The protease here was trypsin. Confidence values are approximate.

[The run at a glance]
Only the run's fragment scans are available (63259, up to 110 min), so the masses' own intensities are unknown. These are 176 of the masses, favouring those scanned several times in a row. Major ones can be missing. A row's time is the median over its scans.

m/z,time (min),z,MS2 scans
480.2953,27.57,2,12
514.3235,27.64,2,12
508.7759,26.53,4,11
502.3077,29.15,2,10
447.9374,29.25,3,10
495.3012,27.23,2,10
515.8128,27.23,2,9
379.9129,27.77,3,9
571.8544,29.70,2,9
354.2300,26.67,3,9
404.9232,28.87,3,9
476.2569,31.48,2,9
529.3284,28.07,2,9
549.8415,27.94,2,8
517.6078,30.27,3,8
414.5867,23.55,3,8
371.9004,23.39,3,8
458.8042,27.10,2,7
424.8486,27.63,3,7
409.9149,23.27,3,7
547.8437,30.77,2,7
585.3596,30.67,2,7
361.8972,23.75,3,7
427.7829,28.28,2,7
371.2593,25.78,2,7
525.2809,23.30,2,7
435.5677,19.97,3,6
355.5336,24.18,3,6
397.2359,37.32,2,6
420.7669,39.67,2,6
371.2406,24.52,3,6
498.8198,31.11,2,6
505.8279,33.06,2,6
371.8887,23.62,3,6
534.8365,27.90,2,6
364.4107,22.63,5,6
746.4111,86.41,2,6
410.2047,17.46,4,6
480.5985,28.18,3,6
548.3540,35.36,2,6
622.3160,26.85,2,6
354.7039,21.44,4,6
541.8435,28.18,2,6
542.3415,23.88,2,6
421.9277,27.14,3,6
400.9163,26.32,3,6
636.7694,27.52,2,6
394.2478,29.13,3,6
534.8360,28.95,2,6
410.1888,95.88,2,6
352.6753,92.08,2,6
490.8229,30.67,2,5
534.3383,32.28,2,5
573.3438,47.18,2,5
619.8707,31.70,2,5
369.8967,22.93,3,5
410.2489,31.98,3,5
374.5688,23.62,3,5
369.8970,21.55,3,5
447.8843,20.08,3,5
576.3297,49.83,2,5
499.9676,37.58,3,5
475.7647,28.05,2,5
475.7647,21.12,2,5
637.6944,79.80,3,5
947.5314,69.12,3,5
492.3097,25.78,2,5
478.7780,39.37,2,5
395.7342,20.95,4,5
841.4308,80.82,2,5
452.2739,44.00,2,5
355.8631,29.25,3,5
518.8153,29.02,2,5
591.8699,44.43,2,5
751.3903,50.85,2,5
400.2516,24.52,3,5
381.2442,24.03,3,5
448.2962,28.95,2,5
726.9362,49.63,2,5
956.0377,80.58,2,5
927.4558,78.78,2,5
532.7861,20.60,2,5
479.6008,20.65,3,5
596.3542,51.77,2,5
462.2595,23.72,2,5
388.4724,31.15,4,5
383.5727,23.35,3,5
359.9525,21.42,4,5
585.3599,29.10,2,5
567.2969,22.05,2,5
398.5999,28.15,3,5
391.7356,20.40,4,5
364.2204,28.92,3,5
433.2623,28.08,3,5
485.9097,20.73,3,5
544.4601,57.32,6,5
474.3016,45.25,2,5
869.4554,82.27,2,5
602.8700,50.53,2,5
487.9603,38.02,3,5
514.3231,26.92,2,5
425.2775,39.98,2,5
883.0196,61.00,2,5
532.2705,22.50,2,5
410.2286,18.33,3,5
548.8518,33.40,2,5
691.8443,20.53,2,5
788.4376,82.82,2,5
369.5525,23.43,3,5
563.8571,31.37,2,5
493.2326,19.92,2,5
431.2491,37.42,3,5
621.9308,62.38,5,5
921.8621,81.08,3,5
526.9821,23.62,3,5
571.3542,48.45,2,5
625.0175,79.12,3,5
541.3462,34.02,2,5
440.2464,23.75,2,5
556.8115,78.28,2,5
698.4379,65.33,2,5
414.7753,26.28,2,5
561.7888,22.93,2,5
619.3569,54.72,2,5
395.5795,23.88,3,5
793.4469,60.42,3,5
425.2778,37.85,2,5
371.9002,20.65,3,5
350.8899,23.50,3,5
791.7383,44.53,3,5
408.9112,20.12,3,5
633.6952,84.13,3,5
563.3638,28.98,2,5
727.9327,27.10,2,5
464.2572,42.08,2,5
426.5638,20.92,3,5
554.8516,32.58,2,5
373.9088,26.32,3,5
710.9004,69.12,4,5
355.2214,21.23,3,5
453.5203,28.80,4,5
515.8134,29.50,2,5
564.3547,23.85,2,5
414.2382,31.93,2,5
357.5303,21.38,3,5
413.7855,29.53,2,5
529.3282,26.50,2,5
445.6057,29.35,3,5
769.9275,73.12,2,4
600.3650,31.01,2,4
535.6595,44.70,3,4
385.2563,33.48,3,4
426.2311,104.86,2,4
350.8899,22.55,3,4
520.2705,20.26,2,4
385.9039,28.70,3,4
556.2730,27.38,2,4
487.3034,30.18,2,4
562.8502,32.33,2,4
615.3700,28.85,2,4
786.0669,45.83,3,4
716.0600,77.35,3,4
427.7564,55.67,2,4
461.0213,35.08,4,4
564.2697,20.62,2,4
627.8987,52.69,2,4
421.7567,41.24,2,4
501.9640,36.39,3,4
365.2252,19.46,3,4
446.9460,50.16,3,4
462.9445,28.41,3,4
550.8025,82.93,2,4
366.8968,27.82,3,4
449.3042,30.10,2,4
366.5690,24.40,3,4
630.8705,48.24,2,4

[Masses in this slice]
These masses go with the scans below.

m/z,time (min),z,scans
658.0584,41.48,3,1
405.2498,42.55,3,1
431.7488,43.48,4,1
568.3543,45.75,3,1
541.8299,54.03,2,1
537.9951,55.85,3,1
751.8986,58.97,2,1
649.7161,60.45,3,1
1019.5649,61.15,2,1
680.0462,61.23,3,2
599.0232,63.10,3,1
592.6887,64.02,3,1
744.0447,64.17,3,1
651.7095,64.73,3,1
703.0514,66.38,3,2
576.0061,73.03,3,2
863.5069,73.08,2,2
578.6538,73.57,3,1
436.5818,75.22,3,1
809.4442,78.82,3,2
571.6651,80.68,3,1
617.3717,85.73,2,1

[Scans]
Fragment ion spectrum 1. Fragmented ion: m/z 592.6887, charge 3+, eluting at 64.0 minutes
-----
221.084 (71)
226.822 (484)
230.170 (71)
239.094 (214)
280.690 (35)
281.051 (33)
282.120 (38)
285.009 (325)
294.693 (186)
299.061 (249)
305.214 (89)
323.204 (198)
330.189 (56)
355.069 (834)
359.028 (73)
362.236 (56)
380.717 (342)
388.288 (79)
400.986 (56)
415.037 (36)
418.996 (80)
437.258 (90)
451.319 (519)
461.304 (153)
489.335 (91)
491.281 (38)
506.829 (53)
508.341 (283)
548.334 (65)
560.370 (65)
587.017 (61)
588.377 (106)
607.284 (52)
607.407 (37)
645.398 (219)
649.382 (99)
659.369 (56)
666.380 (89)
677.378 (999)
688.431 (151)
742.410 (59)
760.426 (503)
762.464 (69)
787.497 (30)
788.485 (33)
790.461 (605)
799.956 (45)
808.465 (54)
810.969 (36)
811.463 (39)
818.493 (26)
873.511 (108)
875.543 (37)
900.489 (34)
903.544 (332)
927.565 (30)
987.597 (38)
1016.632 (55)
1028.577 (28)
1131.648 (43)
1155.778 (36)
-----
What it could be:
1. [TMTpro]-GVSEILIN[Deamidated]GHK[TMTpro]: very strong
Fragment assignments: 451.319 -> y1; 588.377 -> y2; 294.693 -> y2++; 645.398 -> y3; 323.204 -> y3++; 760.426 -> y4; 380.717 -> y4++; 873.511 -> y5; 437.258 -> y5++; 362.236 -> b1; 461.304 -> b2; 548.334 -> b3; 677.378 -> b4; 790.461 -> b5; 903.544 -> b6; 1016.632 -> b7; 1131.648 -> b8; 659.369 -> b4-H2O; 649.382 -> a4; 762.464 -> a5; 587.017 -> prec-NH3+++; 305.214 -> cleaved tag

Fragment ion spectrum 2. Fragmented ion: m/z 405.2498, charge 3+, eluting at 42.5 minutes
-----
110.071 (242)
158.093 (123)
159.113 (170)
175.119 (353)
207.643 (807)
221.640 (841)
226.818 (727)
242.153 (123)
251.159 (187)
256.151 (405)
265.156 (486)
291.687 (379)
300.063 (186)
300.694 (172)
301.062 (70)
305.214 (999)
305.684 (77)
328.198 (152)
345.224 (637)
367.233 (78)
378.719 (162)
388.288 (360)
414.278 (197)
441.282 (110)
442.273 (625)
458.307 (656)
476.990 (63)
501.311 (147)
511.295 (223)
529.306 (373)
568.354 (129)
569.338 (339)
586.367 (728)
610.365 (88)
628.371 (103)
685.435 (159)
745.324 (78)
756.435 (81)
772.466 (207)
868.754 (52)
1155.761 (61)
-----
What it could be:
1. [TMTpro]-HSVQIGIR: very strong
Fragment assignments: 175.119 -> y1; 345.224 -> y3; 458.307 -> y4; 586.367 -> y5; 685.435 -> y6; 772.466 -> y7; 442.273 -> b1; 221.640 -> b1++; 529.306 -> b2; 265.156 -> b2++; 628.371 -> b3; 756.435 -> b4; 378.719 -> b4++; 158.093 -> y1-NH3; 328.198 -> y3-NH3; 441.282 -> y4-NH3; 569.338 -> y5-NH3; 511.295 -> b2-H2O; 256.151 -> b2-H2O++; 610.365 -> b3-H2O; 305.684 -> b3-H2O++; 414.278 -> a1; 501.311 -> a2; 110.071 -> H immonium; 305.214 -> cleaved tag

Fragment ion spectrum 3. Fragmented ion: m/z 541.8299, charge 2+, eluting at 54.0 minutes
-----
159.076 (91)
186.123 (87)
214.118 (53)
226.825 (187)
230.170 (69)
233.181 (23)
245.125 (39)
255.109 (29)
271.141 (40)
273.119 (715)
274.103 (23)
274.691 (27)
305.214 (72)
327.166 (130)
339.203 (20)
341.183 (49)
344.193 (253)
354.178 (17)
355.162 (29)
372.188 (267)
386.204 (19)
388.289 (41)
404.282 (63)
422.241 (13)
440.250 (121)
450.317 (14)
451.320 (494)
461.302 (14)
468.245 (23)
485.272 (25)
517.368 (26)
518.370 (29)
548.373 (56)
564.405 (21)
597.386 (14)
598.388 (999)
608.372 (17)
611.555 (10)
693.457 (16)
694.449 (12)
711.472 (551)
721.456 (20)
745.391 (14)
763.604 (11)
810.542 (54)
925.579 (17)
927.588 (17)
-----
What it could be:
1. TGNVIFK[TMTpro]: very strong
Fragment assignments: 451.320 -> y1; 598.388 -> y2; 711.472 -> y3; 810.542 -> y4; 159.076 -> b2; 273.119 -> b3; 372.188 -> b4; 485.272 -> b5; 693.457 -> y3-H2O; 694.449 -> y3-NH3; 255.109 -> b3-H2O; 354.178 -> b4-H2O; 355.162 -> b4-NH3; 468.245 -> b5-NH3; 245.125 -> a3; 344.193 -> a4; 186.123 -> int(NV-CO); 214.118 -> int(NV); 271.141 -> int(GNV); 305.214 -> cleaved tag

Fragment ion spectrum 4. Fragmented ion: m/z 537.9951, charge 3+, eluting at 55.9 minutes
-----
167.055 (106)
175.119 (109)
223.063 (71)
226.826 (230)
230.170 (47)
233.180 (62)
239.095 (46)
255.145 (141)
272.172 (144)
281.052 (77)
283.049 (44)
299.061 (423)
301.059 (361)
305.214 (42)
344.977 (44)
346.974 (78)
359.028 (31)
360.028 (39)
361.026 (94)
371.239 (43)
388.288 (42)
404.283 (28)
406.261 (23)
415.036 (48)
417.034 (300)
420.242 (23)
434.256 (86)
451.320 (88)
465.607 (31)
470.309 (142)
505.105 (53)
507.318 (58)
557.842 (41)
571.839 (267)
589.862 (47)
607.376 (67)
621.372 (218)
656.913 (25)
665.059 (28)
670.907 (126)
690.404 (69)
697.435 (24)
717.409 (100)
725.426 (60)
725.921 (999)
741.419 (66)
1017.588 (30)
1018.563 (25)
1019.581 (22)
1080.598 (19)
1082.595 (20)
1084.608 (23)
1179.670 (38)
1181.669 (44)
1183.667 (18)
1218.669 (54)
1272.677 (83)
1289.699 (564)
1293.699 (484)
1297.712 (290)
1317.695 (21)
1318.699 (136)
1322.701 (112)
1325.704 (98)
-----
What it could be:
1. [TMTpro]-EFK[TMTpro]EVVPR: very strong
Fragment assignments: 175.119 -> y1; 272.172 -> y2; 371.239 -> y3; 470.309 -> y4; 589.862 -> y7++; 434.256 -> b1; 507.318 -> b3++; 571.839 -> b4++; 621.372 -> b5++; 670.907 -> b6++; 255.145 -> y2-NH3; 406.261 -> a1; 305.214 -> cleaved tag

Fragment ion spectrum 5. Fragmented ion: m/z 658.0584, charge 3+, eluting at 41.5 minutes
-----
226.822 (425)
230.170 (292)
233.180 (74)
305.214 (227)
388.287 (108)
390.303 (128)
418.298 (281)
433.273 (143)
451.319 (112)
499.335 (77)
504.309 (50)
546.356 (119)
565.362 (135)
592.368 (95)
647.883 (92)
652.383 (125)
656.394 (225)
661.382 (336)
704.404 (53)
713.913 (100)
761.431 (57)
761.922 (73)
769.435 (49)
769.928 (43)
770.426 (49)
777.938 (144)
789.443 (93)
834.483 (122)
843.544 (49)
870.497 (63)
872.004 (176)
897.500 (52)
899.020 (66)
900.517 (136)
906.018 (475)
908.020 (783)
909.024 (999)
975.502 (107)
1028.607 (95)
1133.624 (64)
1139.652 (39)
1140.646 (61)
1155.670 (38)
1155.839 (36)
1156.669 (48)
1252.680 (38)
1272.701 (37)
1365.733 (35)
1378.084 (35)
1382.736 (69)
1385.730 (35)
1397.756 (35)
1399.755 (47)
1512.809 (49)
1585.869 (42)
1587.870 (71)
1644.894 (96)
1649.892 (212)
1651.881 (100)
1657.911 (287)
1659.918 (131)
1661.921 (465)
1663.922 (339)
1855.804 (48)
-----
What it could be:
1. [TMTpro]-IQDQGEK[TMTpro]NK[TMTpro]: very strong
Fragment assignments: 451.319 -> y1; 565.362 -> y2; 499.335 -> y3++; 592.368 -> y5++; 656.394 -> y6++; 713.913 -> y7++; 777.938 -> y8++; 418.298 -> b1; 546.356 -> b2; 661.382 -> b3; 789.443 -> b4; 975.502 -> b6; 704.404 -> b7++; 761.431 -> b8++; 647.883 -> y6-NH3++; 390.303 -> a1; 652.383 -> prec-NH3+++; 305.214 -> cleaved tag

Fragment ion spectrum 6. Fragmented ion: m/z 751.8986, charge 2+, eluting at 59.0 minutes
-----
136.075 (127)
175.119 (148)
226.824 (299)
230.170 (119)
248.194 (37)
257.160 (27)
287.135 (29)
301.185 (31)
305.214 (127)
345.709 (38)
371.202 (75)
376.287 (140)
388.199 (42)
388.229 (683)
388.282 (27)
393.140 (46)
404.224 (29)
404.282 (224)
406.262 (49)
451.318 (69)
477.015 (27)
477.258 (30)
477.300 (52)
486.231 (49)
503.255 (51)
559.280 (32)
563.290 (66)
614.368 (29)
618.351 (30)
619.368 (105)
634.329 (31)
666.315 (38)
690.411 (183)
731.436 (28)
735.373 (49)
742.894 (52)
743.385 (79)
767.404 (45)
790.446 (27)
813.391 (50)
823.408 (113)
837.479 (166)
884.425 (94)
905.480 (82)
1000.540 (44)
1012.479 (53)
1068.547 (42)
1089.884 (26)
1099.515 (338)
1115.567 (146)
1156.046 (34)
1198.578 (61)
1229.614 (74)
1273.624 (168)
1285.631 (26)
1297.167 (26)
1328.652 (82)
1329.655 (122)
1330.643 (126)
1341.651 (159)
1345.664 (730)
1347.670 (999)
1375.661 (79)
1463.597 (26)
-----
What it could be:
1. [TMTpro]-VSQAFYDNVR: very strong
Fragment assignments: 175.119 -> y1; 388.229 -> y3; 503.255 -> y4; 666.315 -> y5; 813.391 -> y6; 884.425 -> y7; 1012.479 -> y8; 1099.515 -> y9; 404.282 -> b1; 619.368 -> b3; 690.411 -> b4; 837.479 -> b5; 1000.540 -> b6; 1115.567 -> b7; 1229.614 -> b8; 257.160 -> y2-NH3; 371.202 -> y3-NH3; 486.231 -> y4-NH3; 376.287 -> a1; 742.894 -> prec-H2O++; 743.385 -> prec-NH3++; 287.135 -> int(SQA); 393.140 -> int(YDN); 136.075 -> Y immonium; 305.214 -> cleaved tag

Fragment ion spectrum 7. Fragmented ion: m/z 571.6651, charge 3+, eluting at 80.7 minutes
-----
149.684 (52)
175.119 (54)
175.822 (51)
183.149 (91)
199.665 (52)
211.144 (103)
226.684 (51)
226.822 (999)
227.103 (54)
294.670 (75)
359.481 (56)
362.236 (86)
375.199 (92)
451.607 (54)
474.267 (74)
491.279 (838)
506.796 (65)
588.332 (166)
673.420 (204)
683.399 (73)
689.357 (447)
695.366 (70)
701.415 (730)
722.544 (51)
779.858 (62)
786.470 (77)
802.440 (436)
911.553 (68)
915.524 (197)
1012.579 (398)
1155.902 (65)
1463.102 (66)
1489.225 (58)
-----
What it could be:
1. [TMTpro]-GEPLPLLSQVAER: very strong
Fragment assignments: 175.119 -> y1; 375.199 -> y3; 474.267 -> y4; 689.357 -> y6; 802.440 -> y7; 915.524 -> y8; 1012.579 -> y9; 506.796 -> y9++; 362.236 -> b1; 491.279 -> b2; 588.332 -> b3; 701.415 -> b4; 911.553 -> b6; 683.399 -> b4-H2O; 673.420 -> a4; 183.149 -> int(PL-CO); 211.144 -> int(PL); 227.103 -> int(EP)

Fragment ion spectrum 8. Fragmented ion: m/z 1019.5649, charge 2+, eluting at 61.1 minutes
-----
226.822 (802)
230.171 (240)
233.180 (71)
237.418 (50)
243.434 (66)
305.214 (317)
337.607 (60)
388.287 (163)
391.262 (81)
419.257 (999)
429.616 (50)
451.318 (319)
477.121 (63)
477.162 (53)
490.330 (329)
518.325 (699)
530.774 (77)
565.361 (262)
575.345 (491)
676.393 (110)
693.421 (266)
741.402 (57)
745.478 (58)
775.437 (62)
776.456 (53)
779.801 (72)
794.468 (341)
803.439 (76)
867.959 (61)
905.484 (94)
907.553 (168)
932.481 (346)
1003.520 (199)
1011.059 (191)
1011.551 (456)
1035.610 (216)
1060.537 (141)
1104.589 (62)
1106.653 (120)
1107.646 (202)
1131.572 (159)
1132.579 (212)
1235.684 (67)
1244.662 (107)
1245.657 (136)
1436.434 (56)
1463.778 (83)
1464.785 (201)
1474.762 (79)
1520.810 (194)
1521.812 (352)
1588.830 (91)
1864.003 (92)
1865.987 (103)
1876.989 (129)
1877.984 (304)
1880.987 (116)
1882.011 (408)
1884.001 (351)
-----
What it could be:
1. [TMTpro]-NVGPMEAGALTQNK[TMTpro]: very strong
Fragment assignments: 451.318 -> y1; 565.361 -> y2; 693.421 -> y3; 794.468 -> y4; 907.553 -> y5; 1035.610 -> y7; 1106.653 -> y8; 1235.684 -> y9; 1463.778 -> y11; 1520.810 -> y12; 419.257 -> b1; 518.325 -> b2; 575.345 -> b3; 803.439 -> b5; 932.481 -> b6; 1003.520 -> b7; 1060.537 -> b8; 1131.572 -> b9; 1244.662 -> b10; 676.393 -> y3-NH3; 776.456 -> y4-H2O; 391.262 -> a1; 490.330 -> a2; 1011.059 -> prec-NH3++; 305.214 -> cleaved tag; 1132.579 -> b9 isotope; 1245.657 -> b10 isotope; 1521.812 -> y12 isotope

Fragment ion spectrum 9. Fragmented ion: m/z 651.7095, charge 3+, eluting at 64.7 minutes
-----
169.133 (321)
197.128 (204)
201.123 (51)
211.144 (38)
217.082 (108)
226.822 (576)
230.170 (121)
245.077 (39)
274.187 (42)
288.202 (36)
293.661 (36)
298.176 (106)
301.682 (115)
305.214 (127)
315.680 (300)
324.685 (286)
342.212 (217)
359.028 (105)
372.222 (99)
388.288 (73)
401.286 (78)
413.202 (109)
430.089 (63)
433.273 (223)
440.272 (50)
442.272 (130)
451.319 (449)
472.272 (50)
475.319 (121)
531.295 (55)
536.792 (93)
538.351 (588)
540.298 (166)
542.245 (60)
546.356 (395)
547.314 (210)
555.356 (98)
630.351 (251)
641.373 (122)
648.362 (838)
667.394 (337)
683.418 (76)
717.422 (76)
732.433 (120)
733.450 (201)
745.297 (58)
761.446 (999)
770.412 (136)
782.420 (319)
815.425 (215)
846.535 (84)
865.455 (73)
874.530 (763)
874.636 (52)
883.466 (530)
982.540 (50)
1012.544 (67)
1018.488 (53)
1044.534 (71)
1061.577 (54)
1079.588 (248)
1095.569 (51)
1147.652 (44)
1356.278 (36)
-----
What it could be:
1. [TMTpro]-QNTLLPVTDESK[TMTpro]: very strong
Fragment assignments: 451.319 -> y1; 538.351 -> y2; 667.394 -> y3; 782.420 -> y4; 883.466 -> y5; 982.540 -> y6; 1079.588 -> y7; 540.298 -> y7++; 433.273 -> b1; 547.314 -> b2; 648.362 -> b3; 761.446 -> b4; 874.530 -> b5; 865.455 -> y5-H2O; 1061.577 -> y7-H2O; 531.295 -> y7-H2O++; 630.351 -> b3-H2O; 733.450 -> a4; 846.535 -> a5; 169.133 -> int(PV-CO); 197.128 -> int(PV); 201.123 -> int(VT); 211.144 -> int(LP); 217.082 -> int(TD); 245.077 -> int(DE); 298.176 -> int(PVT); 413.202 -> int(PVTD); 542.245 -> int(PVTDE); 305.214 -> cleaved tag
Probably mixed in: [TMTpro]-HLQIM[Oxidation]ELEGAQLPR, 3+, precursor 652.36. Ions: 555.356 -> b2; 641.373 -> y6; 683.418 -> b3; 770.412 -> y7; 1012.544 -> y9

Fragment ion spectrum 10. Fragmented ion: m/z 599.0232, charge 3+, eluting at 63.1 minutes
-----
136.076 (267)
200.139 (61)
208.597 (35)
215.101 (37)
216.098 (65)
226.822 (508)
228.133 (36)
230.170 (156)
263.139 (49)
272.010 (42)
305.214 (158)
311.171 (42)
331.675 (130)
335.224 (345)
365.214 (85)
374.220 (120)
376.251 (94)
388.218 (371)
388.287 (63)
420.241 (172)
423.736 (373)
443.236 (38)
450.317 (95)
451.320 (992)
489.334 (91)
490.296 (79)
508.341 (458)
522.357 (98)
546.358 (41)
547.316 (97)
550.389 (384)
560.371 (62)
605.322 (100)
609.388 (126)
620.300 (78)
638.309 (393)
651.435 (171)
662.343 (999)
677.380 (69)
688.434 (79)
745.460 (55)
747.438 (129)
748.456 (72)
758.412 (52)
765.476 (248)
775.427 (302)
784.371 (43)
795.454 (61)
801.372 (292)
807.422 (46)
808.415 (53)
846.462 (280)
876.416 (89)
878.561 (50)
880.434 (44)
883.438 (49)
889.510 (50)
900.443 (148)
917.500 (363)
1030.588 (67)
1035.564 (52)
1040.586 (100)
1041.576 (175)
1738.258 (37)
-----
What it could be:
1. [TMTpro]-GGADGIAAINTVK[TMTpro]: very strong
Fragment assignments: 451.320 -> y1; 550.389 -> y2; 651.435 -> y3; 765.476 -> y4; 878.561 -> y5; 490.296 -> b3; 605.322 -> b4; 662.343 -> b5; 775.427 -> b6; 846.462 -> b7; 917.500 -> b8; 1030.588 -> b9; 748.456 -> y4-NH3; 889.510 -> a8; 305.214 -> cleaved tag

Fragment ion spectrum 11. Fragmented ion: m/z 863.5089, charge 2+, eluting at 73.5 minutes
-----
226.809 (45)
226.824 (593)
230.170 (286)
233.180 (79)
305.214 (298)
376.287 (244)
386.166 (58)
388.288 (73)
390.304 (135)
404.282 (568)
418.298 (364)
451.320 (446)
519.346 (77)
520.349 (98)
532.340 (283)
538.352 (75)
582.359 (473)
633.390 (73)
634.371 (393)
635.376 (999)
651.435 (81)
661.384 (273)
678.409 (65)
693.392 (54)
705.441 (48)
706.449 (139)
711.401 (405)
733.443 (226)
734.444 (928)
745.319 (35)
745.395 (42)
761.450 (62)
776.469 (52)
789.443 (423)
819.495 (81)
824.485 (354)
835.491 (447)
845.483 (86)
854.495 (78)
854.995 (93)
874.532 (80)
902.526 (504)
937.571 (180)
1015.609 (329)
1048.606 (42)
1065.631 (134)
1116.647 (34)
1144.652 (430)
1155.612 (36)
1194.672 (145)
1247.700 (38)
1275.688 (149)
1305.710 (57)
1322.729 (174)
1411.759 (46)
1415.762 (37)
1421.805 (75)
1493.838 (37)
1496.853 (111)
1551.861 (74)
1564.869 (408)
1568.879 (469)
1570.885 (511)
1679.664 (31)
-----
What it could be:
1. [TMTpro]-VQEQLLEMK[TMTpro]: very strong
Fragment assignments: 451.320 -> y1; 582.359 -> y2; 711.401 -> y3; 824.485 -> y4; 937.571 -> y5; 1065.631 -> y6; 1194.672 -> y7; 1322.729 -> y8; 404.282 -> b1; 532.340 -> b2; 661.384 -> b3; 789.443 -> b4; 902.526 -> b5; 1015.609 -> b6; 1144.652 -> b7; 1275.688 -> b8; 693.392 -> y3-H2O; 1048.606 -> y6-NH3; 1305.710 -> y8-NH3; 376.287 -> a1; 633.390 -> a3; 761.450 -> a4; 874.532 -> a5; 1247.700 -> a8; 854.495 -> prec-H2O++; 854.995 -> prec-NH3++; 386.166 -> int(QEQ); 305.214 -> cleaved tag

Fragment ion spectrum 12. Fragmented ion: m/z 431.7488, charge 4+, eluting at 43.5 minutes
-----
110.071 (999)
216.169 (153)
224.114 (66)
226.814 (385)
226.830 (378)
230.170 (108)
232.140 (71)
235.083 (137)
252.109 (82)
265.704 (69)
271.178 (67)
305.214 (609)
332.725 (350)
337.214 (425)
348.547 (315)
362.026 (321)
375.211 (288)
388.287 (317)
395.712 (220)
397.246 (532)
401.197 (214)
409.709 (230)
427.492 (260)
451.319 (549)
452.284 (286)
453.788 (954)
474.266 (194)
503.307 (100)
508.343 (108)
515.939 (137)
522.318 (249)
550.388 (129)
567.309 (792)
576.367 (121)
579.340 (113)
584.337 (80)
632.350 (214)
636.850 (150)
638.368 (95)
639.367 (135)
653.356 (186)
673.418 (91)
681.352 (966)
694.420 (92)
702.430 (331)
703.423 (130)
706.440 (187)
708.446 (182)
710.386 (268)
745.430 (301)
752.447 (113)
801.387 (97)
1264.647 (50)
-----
What it could be:
1. [TMTpro]-FDNHLEGRK[TMTpro]: very strong
Fragment assignments: 451.319 -> y1; 332.725 -> y3++; 397.246 -> y4++; 453.788 -> y5++; 522.318 -> y6++; 348.547 -> y6+++; 579.340 -> y7++; 636.850 -> y8++; 452.284 -> b1; 567.309 -> b2; 681.352 -> b3; 409.709 -> b4++; 801.387 -> b4-NH3; 401.197 -> b4-NH3++; 653.356 -> a3; 427.492 -> prec-NH3++++; 224.114 -> int(NH-CO); 252.109 -> int(NH); 110.071 -> H immonium; 305.214 -> cleaved tag

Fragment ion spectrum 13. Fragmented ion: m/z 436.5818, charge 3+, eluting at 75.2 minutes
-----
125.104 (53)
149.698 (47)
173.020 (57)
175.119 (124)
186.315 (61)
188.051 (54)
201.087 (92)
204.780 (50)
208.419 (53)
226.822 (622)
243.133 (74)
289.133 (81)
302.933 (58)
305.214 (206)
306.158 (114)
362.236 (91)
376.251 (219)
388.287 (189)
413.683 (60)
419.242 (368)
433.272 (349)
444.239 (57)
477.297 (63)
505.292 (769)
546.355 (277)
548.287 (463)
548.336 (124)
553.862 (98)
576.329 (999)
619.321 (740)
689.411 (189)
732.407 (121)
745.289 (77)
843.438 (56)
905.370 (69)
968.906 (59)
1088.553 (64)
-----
What it could be:
1. [TMTpro]-AEALAEIMR: very strong
Fragment assignments: 175.119 -> y1; 306.158 -> y2; 419.242 -> y3; 548.287 -> y4; 619.321 -> y5; 732.407 -> y6; 376.251 -> b1; 505.292 -> b2; 576.329 -> b3; 689.411 -> b4; 289.133 -> y2-NH3; 477.297 -> a2; 548.336 -> a3; 201.087 -> int(EA); 243.133 -> int(EI); 305.214 -> cleaved tag

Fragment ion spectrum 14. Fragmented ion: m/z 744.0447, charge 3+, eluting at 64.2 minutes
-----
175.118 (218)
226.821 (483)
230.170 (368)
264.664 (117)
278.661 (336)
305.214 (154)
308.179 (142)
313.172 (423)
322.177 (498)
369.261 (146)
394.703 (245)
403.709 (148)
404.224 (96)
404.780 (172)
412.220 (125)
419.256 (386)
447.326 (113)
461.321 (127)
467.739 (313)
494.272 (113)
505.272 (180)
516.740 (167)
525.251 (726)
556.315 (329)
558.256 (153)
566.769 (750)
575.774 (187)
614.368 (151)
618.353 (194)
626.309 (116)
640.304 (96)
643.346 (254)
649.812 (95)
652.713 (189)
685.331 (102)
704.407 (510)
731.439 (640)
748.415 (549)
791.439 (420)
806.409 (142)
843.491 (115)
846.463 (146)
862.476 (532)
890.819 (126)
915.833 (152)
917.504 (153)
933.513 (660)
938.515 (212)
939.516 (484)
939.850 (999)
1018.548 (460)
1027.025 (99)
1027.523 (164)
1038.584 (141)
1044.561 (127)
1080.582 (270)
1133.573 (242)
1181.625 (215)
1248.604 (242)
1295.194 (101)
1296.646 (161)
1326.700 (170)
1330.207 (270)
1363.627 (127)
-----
What it could be:
1. [TMTpro]-NHSYQDTFAASPLGVYR: very strong
Fragment assignments: 175.118 -> y1; 494.272 -> y4; 704.407 -> y6; 791.439 -> y7; 862.476 -> y8; 933.513 -> y9; 1080.582 -> y10; 1181.625 -> y11; 1296.646 -> y12; 419.256 -> b1; 556.315 -> b2; 278.661 -> b2++; 643.346 -> b3; 322.177 -> b3++; 806.409 -> b4; 403.709 -> b4++; 467.739 -> b5++; 525.251 -> b6++; 575.774 -> b7++; 313.172 -> b3-H2O++; 394.703 -> b4-H2O++; 516.740 -> b6-NH3++; 566.769 -> b7-H2O++; 640.304 -> b8-H2O++; 305.214 -> cleaved tag

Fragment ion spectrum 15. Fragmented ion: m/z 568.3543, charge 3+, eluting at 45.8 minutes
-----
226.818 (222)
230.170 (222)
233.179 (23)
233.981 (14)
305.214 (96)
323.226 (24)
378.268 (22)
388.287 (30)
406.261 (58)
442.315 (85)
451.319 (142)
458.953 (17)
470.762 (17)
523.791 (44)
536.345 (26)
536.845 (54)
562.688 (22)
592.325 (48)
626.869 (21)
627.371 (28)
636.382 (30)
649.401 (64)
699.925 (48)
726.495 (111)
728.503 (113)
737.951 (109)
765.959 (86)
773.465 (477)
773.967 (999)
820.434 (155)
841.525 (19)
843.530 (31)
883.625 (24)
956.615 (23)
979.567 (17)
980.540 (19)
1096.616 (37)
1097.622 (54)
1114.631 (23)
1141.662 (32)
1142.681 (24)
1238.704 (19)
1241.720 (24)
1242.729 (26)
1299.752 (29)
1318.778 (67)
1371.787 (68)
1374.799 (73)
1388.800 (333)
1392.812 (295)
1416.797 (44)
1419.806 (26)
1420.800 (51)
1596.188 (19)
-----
What it could be:
1. [TMTpro]-TGELDK[TMTpro]K[TMTpro]: weak
Fragment assignments: 451.319 -> y1; 883.625 -> y2; 442.315 -> y2++; 649.401 -> y6++; 406.261 -> b1; 592.325 -> b3; 820.434 -> b5; 626.869 -> b6++; 378.268 -> a1; 305.214 -> cleaved tag; 627.371 -> b6++ isotope

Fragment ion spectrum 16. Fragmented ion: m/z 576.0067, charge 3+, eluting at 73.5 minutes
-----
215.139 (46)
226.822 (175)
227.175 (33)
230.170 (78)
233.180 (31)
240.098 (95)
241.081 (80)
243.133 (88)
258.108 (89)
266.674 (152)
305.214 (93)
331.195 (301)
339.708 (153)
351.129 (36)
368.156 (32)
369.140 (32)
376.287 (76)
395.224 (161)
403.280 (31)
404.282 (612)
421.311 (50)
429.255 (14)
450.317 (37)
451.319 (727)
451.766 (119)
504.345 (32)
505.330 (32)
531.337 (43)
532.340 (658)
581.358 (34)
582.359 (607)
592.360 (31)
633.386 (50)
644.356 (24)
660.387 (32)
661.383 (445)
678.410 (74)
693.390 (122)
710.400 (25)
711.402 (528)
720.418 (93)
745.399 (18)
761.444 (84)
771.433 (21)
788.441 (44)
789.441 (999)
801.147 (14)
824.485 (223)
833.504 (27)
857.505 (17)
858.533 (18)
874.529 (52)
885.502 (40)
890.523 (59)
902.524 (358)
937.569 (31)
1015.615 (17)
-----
The same neutral mass as scan 11, at another charge and at about the same time. Recurring here: scan 11's b4, b5, b6, y1, y2, y3, y4 and y5.
What it could be:
1. [TMTpro]-VQEQLLEMK[TMTpro]: very strong
Fragment assignments: 451.319 -> y1; 582.359 -> y2; 711.402 -> y3; 824.485 -> y4; 937.569 -> y5; 404.282 -> b1; 532.340 -> b2; 661.383 -> b3; 789.441 -> b4; 902.524 -> b5; 1015.615 -> b6; 693.390 -> y3-H2O; 644.356 -> b3-NH3; 771.433 -> b4-H2O; 885.502 -> b5-NH3; 376.287 -> a1; 504.345 -> a2; 633.386 -> a3; 761.444 -> a4; 874.529 -> a5; 215.139 -> int(LE-CO); 227.175 -> int(LL); 240.098 -> int(QE-H2O); 243.133 -> int(LE); 258.108 -> int(QE); 305.214 -> cleaved tag
Probably mixed in: [TMTpro]-SLSQLGLE, 2+, precursor 575.84. Ions: 505.330 -> b2; 592.360 -> b3; 720.418 -> b4; 833.504 -> b5; 890.523 -> b6

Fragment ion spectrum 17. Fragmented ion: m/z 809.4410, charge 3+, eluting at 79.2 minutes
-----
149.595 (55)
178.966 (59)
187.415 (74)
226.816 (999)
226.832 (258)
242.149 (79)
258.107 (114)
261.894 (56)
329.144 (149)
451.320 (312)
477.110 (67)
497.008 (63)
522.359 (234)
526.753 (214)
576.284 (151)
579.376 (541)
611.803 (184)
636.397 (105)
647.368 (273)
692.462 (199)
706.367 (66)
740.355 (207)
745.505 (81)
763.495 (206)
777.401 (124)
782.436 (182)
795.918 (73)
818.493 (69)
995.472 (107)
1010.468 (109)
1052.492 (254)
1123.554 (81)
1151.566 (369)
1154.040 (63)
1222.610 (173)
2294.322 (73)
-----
What it could be:
1. [TMTpro]-NSEAAW[Dioxidation]GVAQEAIAIGAK[TMTpro]: strong
Fragment assignments: 451.320 -> y1; 522.359 -> y2; 579.376 -> y3; 692.462 -> y4; 763.495 -> y5; 706.367 -> b4; 777.401 -> b5; 995.472 -> b6; 1052.492 -> b7; 1151.566 -> b8; 1222.610 -> b9; 242.149 -> int(AIG); 258.107 -> int(QE); 329.144 -> int(AQE)

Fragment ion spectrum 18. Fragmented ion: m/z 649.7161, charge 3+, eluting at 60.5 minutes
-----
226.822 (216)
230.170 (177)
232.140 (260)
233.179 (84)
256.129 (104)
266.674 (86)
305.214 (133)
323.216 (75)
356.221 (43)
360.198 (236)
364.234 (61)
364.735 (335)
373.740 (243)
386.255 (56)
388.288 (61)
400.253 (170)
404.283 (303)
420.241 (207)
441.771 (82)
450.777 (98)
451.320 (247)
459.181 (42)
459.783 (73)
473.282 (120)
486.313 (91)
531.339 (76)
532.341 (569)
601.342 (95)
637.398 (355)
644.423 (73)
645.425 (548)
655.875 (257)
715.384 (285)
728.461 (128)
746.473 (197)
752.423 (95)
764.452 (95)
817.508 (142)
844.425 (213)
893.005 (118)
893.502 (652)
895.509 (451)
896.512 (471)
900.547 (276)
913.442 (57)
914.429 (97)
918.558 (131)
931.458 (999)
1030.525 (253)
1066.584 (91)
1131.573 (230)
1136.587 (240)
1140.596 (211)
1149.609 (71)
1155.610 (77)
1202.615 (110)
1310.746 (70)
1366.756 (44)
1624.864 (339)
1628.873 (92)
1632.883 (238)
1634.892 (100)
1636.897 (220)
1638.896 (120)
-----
What it could be:
1. [TMTpro]-DLTK[TMTpro]EDWK[TMTpro]: strong
Fragment assignments: 451.320 -> y1; 637.398 -> y2; 752.423 -> y3; 764.452 -> y7++; 420.241 -> b1; 1310.746 -> b6; 655.875 -> b6++; 305.214 -> cleaved tag
Probably mixed in: [TMTpro]-VQLTATVSENQLGQR, 3+, precursor 650.03. Ions: 360.198 -> y3; 473.282 -> y4; 532.341 -> b2; 601.342 -> y5; 645.425 -> b3; 715.384 -> y6; 746.473 -> b4; 817.508 -> b5; 844.425 -> y7; 918.558 -> b6; 931.458 -> y8; 1030.525 -> y9; 1131.573 -> y10; 1202.615 -> y11

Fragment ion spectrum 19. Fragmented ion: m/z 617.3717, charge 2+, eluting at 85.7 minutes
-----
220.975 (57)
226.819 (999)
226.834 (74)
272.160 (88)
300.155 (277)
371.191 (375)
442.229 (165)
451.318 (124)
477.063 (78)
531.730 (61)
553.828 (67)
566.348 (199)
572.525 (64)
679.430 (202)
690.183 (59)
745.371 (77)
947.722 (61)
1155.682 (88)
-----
What it could be: unassigned

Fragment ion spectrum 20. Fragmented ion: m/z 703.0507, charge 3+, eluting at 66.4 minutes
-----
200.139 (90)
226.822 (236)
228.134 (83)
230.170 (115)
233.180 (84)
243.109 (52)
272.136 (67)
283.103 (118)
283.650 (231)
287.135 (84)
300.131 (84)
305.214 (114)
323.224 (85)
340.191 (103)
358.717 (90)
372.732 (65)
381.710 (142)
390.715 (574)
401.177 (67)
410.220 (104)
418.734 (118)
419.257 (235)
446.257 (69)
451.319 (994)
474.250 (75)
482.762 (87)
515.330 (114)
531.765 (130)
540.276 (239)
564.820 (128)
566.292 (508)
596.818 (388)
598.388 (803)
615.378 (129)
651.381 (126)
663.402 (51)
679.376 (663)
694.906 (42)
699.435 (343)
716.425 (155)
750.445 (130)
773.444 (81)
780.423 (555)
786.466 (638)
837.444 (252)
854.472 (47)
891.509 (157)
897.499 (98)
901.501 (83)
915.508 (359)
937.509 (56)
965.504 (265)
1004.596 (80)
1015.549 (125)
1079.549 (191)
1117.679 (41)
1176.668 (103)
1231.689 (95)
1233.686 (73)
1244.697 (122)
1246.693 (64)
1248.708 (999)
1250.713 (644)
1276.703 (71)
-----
What it could be:
1. [TMTpro]-NM[Oxidation]LTGQNLESTFK[TMTpro]: very strong
Fragment assignments: 451.319 -> y1; 598.388 -> y2; 699.435 -> y3; 786.466 -> y4; 915.508 -> y5; 419.257 -> b1; 566.292 -> b2; 679.376 -> b3; 780.423 -> b4; 837.444 -> b5; 965.504 -> b6; 1079.549 -> b7; 897.499 -> y5-H2O; 615.378 -> b3-CH4SO; 716.425 -> b4-CH4SO; 773.444 -> b5-CH4SO; 901.501 -> b6-CH4SO; 1015.549 -> b7-CH4SO; 651.381 -> a3; 937.509 -> a6; 200.139 -> int(NL-CO); 228.134 -> int(NL); 243.109 -> int(QN); 287.135 -> int(TGQ); 300.131 -> int(GQN); 401.177 -> int(TGQN); 305.214 -> cleaved tag

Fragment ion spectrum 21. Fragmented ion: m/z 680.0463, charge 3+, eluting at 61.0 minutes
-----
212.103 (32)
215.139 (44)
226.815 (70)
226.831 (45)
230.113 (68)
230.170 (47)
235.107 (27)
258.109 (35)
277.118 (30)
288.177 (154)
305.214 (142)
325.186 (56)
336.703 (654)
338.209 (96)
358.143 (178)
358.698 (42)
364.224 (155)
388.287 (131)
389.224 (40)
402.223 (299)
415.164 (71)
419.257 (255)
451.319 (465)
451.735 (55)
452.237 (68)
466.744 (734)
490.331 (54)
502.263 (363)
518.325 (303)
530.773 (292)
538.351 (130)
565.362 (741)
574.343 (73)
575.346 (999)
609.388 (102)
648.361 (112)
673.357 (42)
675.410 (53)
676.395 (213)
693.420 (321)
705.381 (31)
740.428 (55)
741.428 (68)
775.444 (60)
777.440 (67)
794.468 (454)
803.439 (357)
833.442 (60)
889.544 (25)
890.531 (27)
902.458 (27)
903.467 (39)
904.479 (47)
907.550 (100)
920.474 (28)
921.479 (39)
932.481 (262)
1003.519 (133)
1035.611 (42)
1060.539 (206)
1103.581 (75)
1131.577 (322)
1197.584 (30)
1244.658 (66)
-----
The same neutral mass as scan 8, at another charge and at about the same time. The peaks in common include scan 8's b9, b10, y1, y2, y3, y4, y5 and y7.
What it could be:
1. [TMTpro]-NVGPMEAGALTQNK[TMTpro]: very strong
Fragment assignments: 451.319 -> y1; 565.362 -> y2; 693.420 -> y3; 794.468 -> y4; 907.550 -> y5; 1035.611 -> y7; 419.257 -> b1; 518.325 -> b2; 575.346 -> b3; 803.439 -> b5; 932.481 -> b6; 1003.519 -> b7; 1060.539 -> b8; 1131.577 -> b9; 1244.658 -> b10; 675.410 -> y3-H2O; 676.395 -> y3-NH3; 777.440 -> y4-NH3; 389.224 -> y4-NH3++; 889.544 -> y5-H2O; 890.531 -> y5-NH3; 490.331 -> a2; 775.444 -> a5; 1103.581 -> a9; 212.103 -> int(TQ-H2O); 215.139 -> int(LT); 230.113 -> int(TQ); 258.109 -> int(EAG); 358.143 -> int(PME); 415.164 -> int(GPME); 305.214 -> cleaved tag
Probably mixed in: [TMTpro]-SQGAGQSFEVMASK[TMTpro], 3+, precursor 679.03. Ions: 538.351 -> y2; 609.388 -> y3; 648.361 -> b4; 705.381 -> b5; 740.428 -> y4; 833.442 -> b6; 920.474 -> b7

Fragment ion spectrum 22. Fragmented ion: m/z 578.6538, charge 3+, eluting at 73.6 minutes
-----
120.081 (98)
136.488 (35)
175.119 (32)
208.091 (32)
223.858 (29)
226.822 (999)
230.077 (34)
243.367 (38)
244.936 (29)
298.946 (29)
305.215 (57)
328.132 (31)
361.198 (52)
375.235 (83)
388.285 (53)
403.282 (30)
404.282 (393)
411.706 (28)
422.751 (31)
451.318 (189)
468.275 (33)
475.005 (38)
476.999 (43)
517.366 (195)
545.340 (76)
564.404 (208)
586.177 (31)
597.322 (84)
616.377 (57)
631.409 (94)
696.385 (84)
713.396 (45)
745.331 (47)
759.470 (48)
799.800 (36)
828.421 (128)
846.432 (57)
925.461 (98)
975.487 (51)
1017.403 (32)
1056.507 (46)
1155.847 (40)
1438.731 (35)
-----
What it could be:
1. [TMTpro]-VLNQFDD[Dehydrated]AGIVTR: moderate
2. [TMTpro]-VLNQFD[Dehydrated]DAGIVTR: very weak
The fragments leave the site open.
Fragment assignments under the best match: 175.119 -> y1; 375.235 -> y3; 545.340 -> y5; 616.377 -> y6; 713.396 -> y7; 828.421 -> y8; 975.487 -> y9; 404.282 -> b1; 517.366 -> b2; 631.409 -> b3; 759.470 -> b4; 120.081 -> F immonium; 305.215 -> cleaved tag

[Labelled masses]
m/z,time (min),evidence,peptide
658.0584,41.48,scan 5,[TMTpro]-IQDQGEK[TMTpro]NK[TMTpro]
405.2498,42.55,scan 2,[TMTpro]-HSVQIGIR
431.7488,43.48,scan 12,[TMTpro]-FDNHLEGRK[TMTpro]
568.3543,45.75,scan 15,[TMTpro]-TGELDK[TMTpro]K[TMTpro] (only a guess)
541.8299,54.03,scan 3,TGNVIFK[TMTpro]
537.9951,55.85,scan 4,[TMTpro]-EFK[TMTpro]EVVPR
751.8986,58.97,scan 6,[TMTpro]-VSQAFYDNVR
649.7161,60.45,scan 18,[TMTpro]-DLTK[TMTpro]EDWK[TMTpro]
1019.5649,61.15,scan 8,[TMTpro]-NVGPMEAGALTQNK[TMTpro]
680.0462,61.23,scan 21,[TMTpro]-NVGPMEAGALTQNK[TMTpro]
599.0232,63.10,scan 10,[TMTpro]-GGADGIAAINTVK[TMTpro]
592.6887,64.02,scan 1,[TMTpro]-GVSEILIN[Deamidated]GHK[TMTpro]
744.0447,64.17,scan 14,[TMTpro]-NHSYQDTFAASPLGVYR
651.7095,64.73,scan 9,[TMTpro]-QNTLLPVTDESK[TMTpro]
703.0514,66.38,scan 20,[TMTpro]-NM[Oxidation]LTGQNLESTFK[TMTpro]
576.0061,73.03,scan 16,[TMTpro]-VQEQLLEMK[TMTpro]
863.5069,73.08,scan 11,[TMTpro]-VQEQLLEMK[TMTpro]
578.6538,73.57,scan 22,[TMTpro]-VLNQFDD[Dehydrated]AGIVTR (site uncertain)
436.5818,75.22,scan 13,[TMTpro]-AEALAEIMR
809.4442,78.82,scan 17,[TMTpro]-NSEAAW[Dioxidation]GVAQEAIAIGAK[TMTpro]
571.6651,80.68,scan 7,[TMTpro]-GEPLPLLSQVAER
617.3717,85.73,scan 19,unlabelled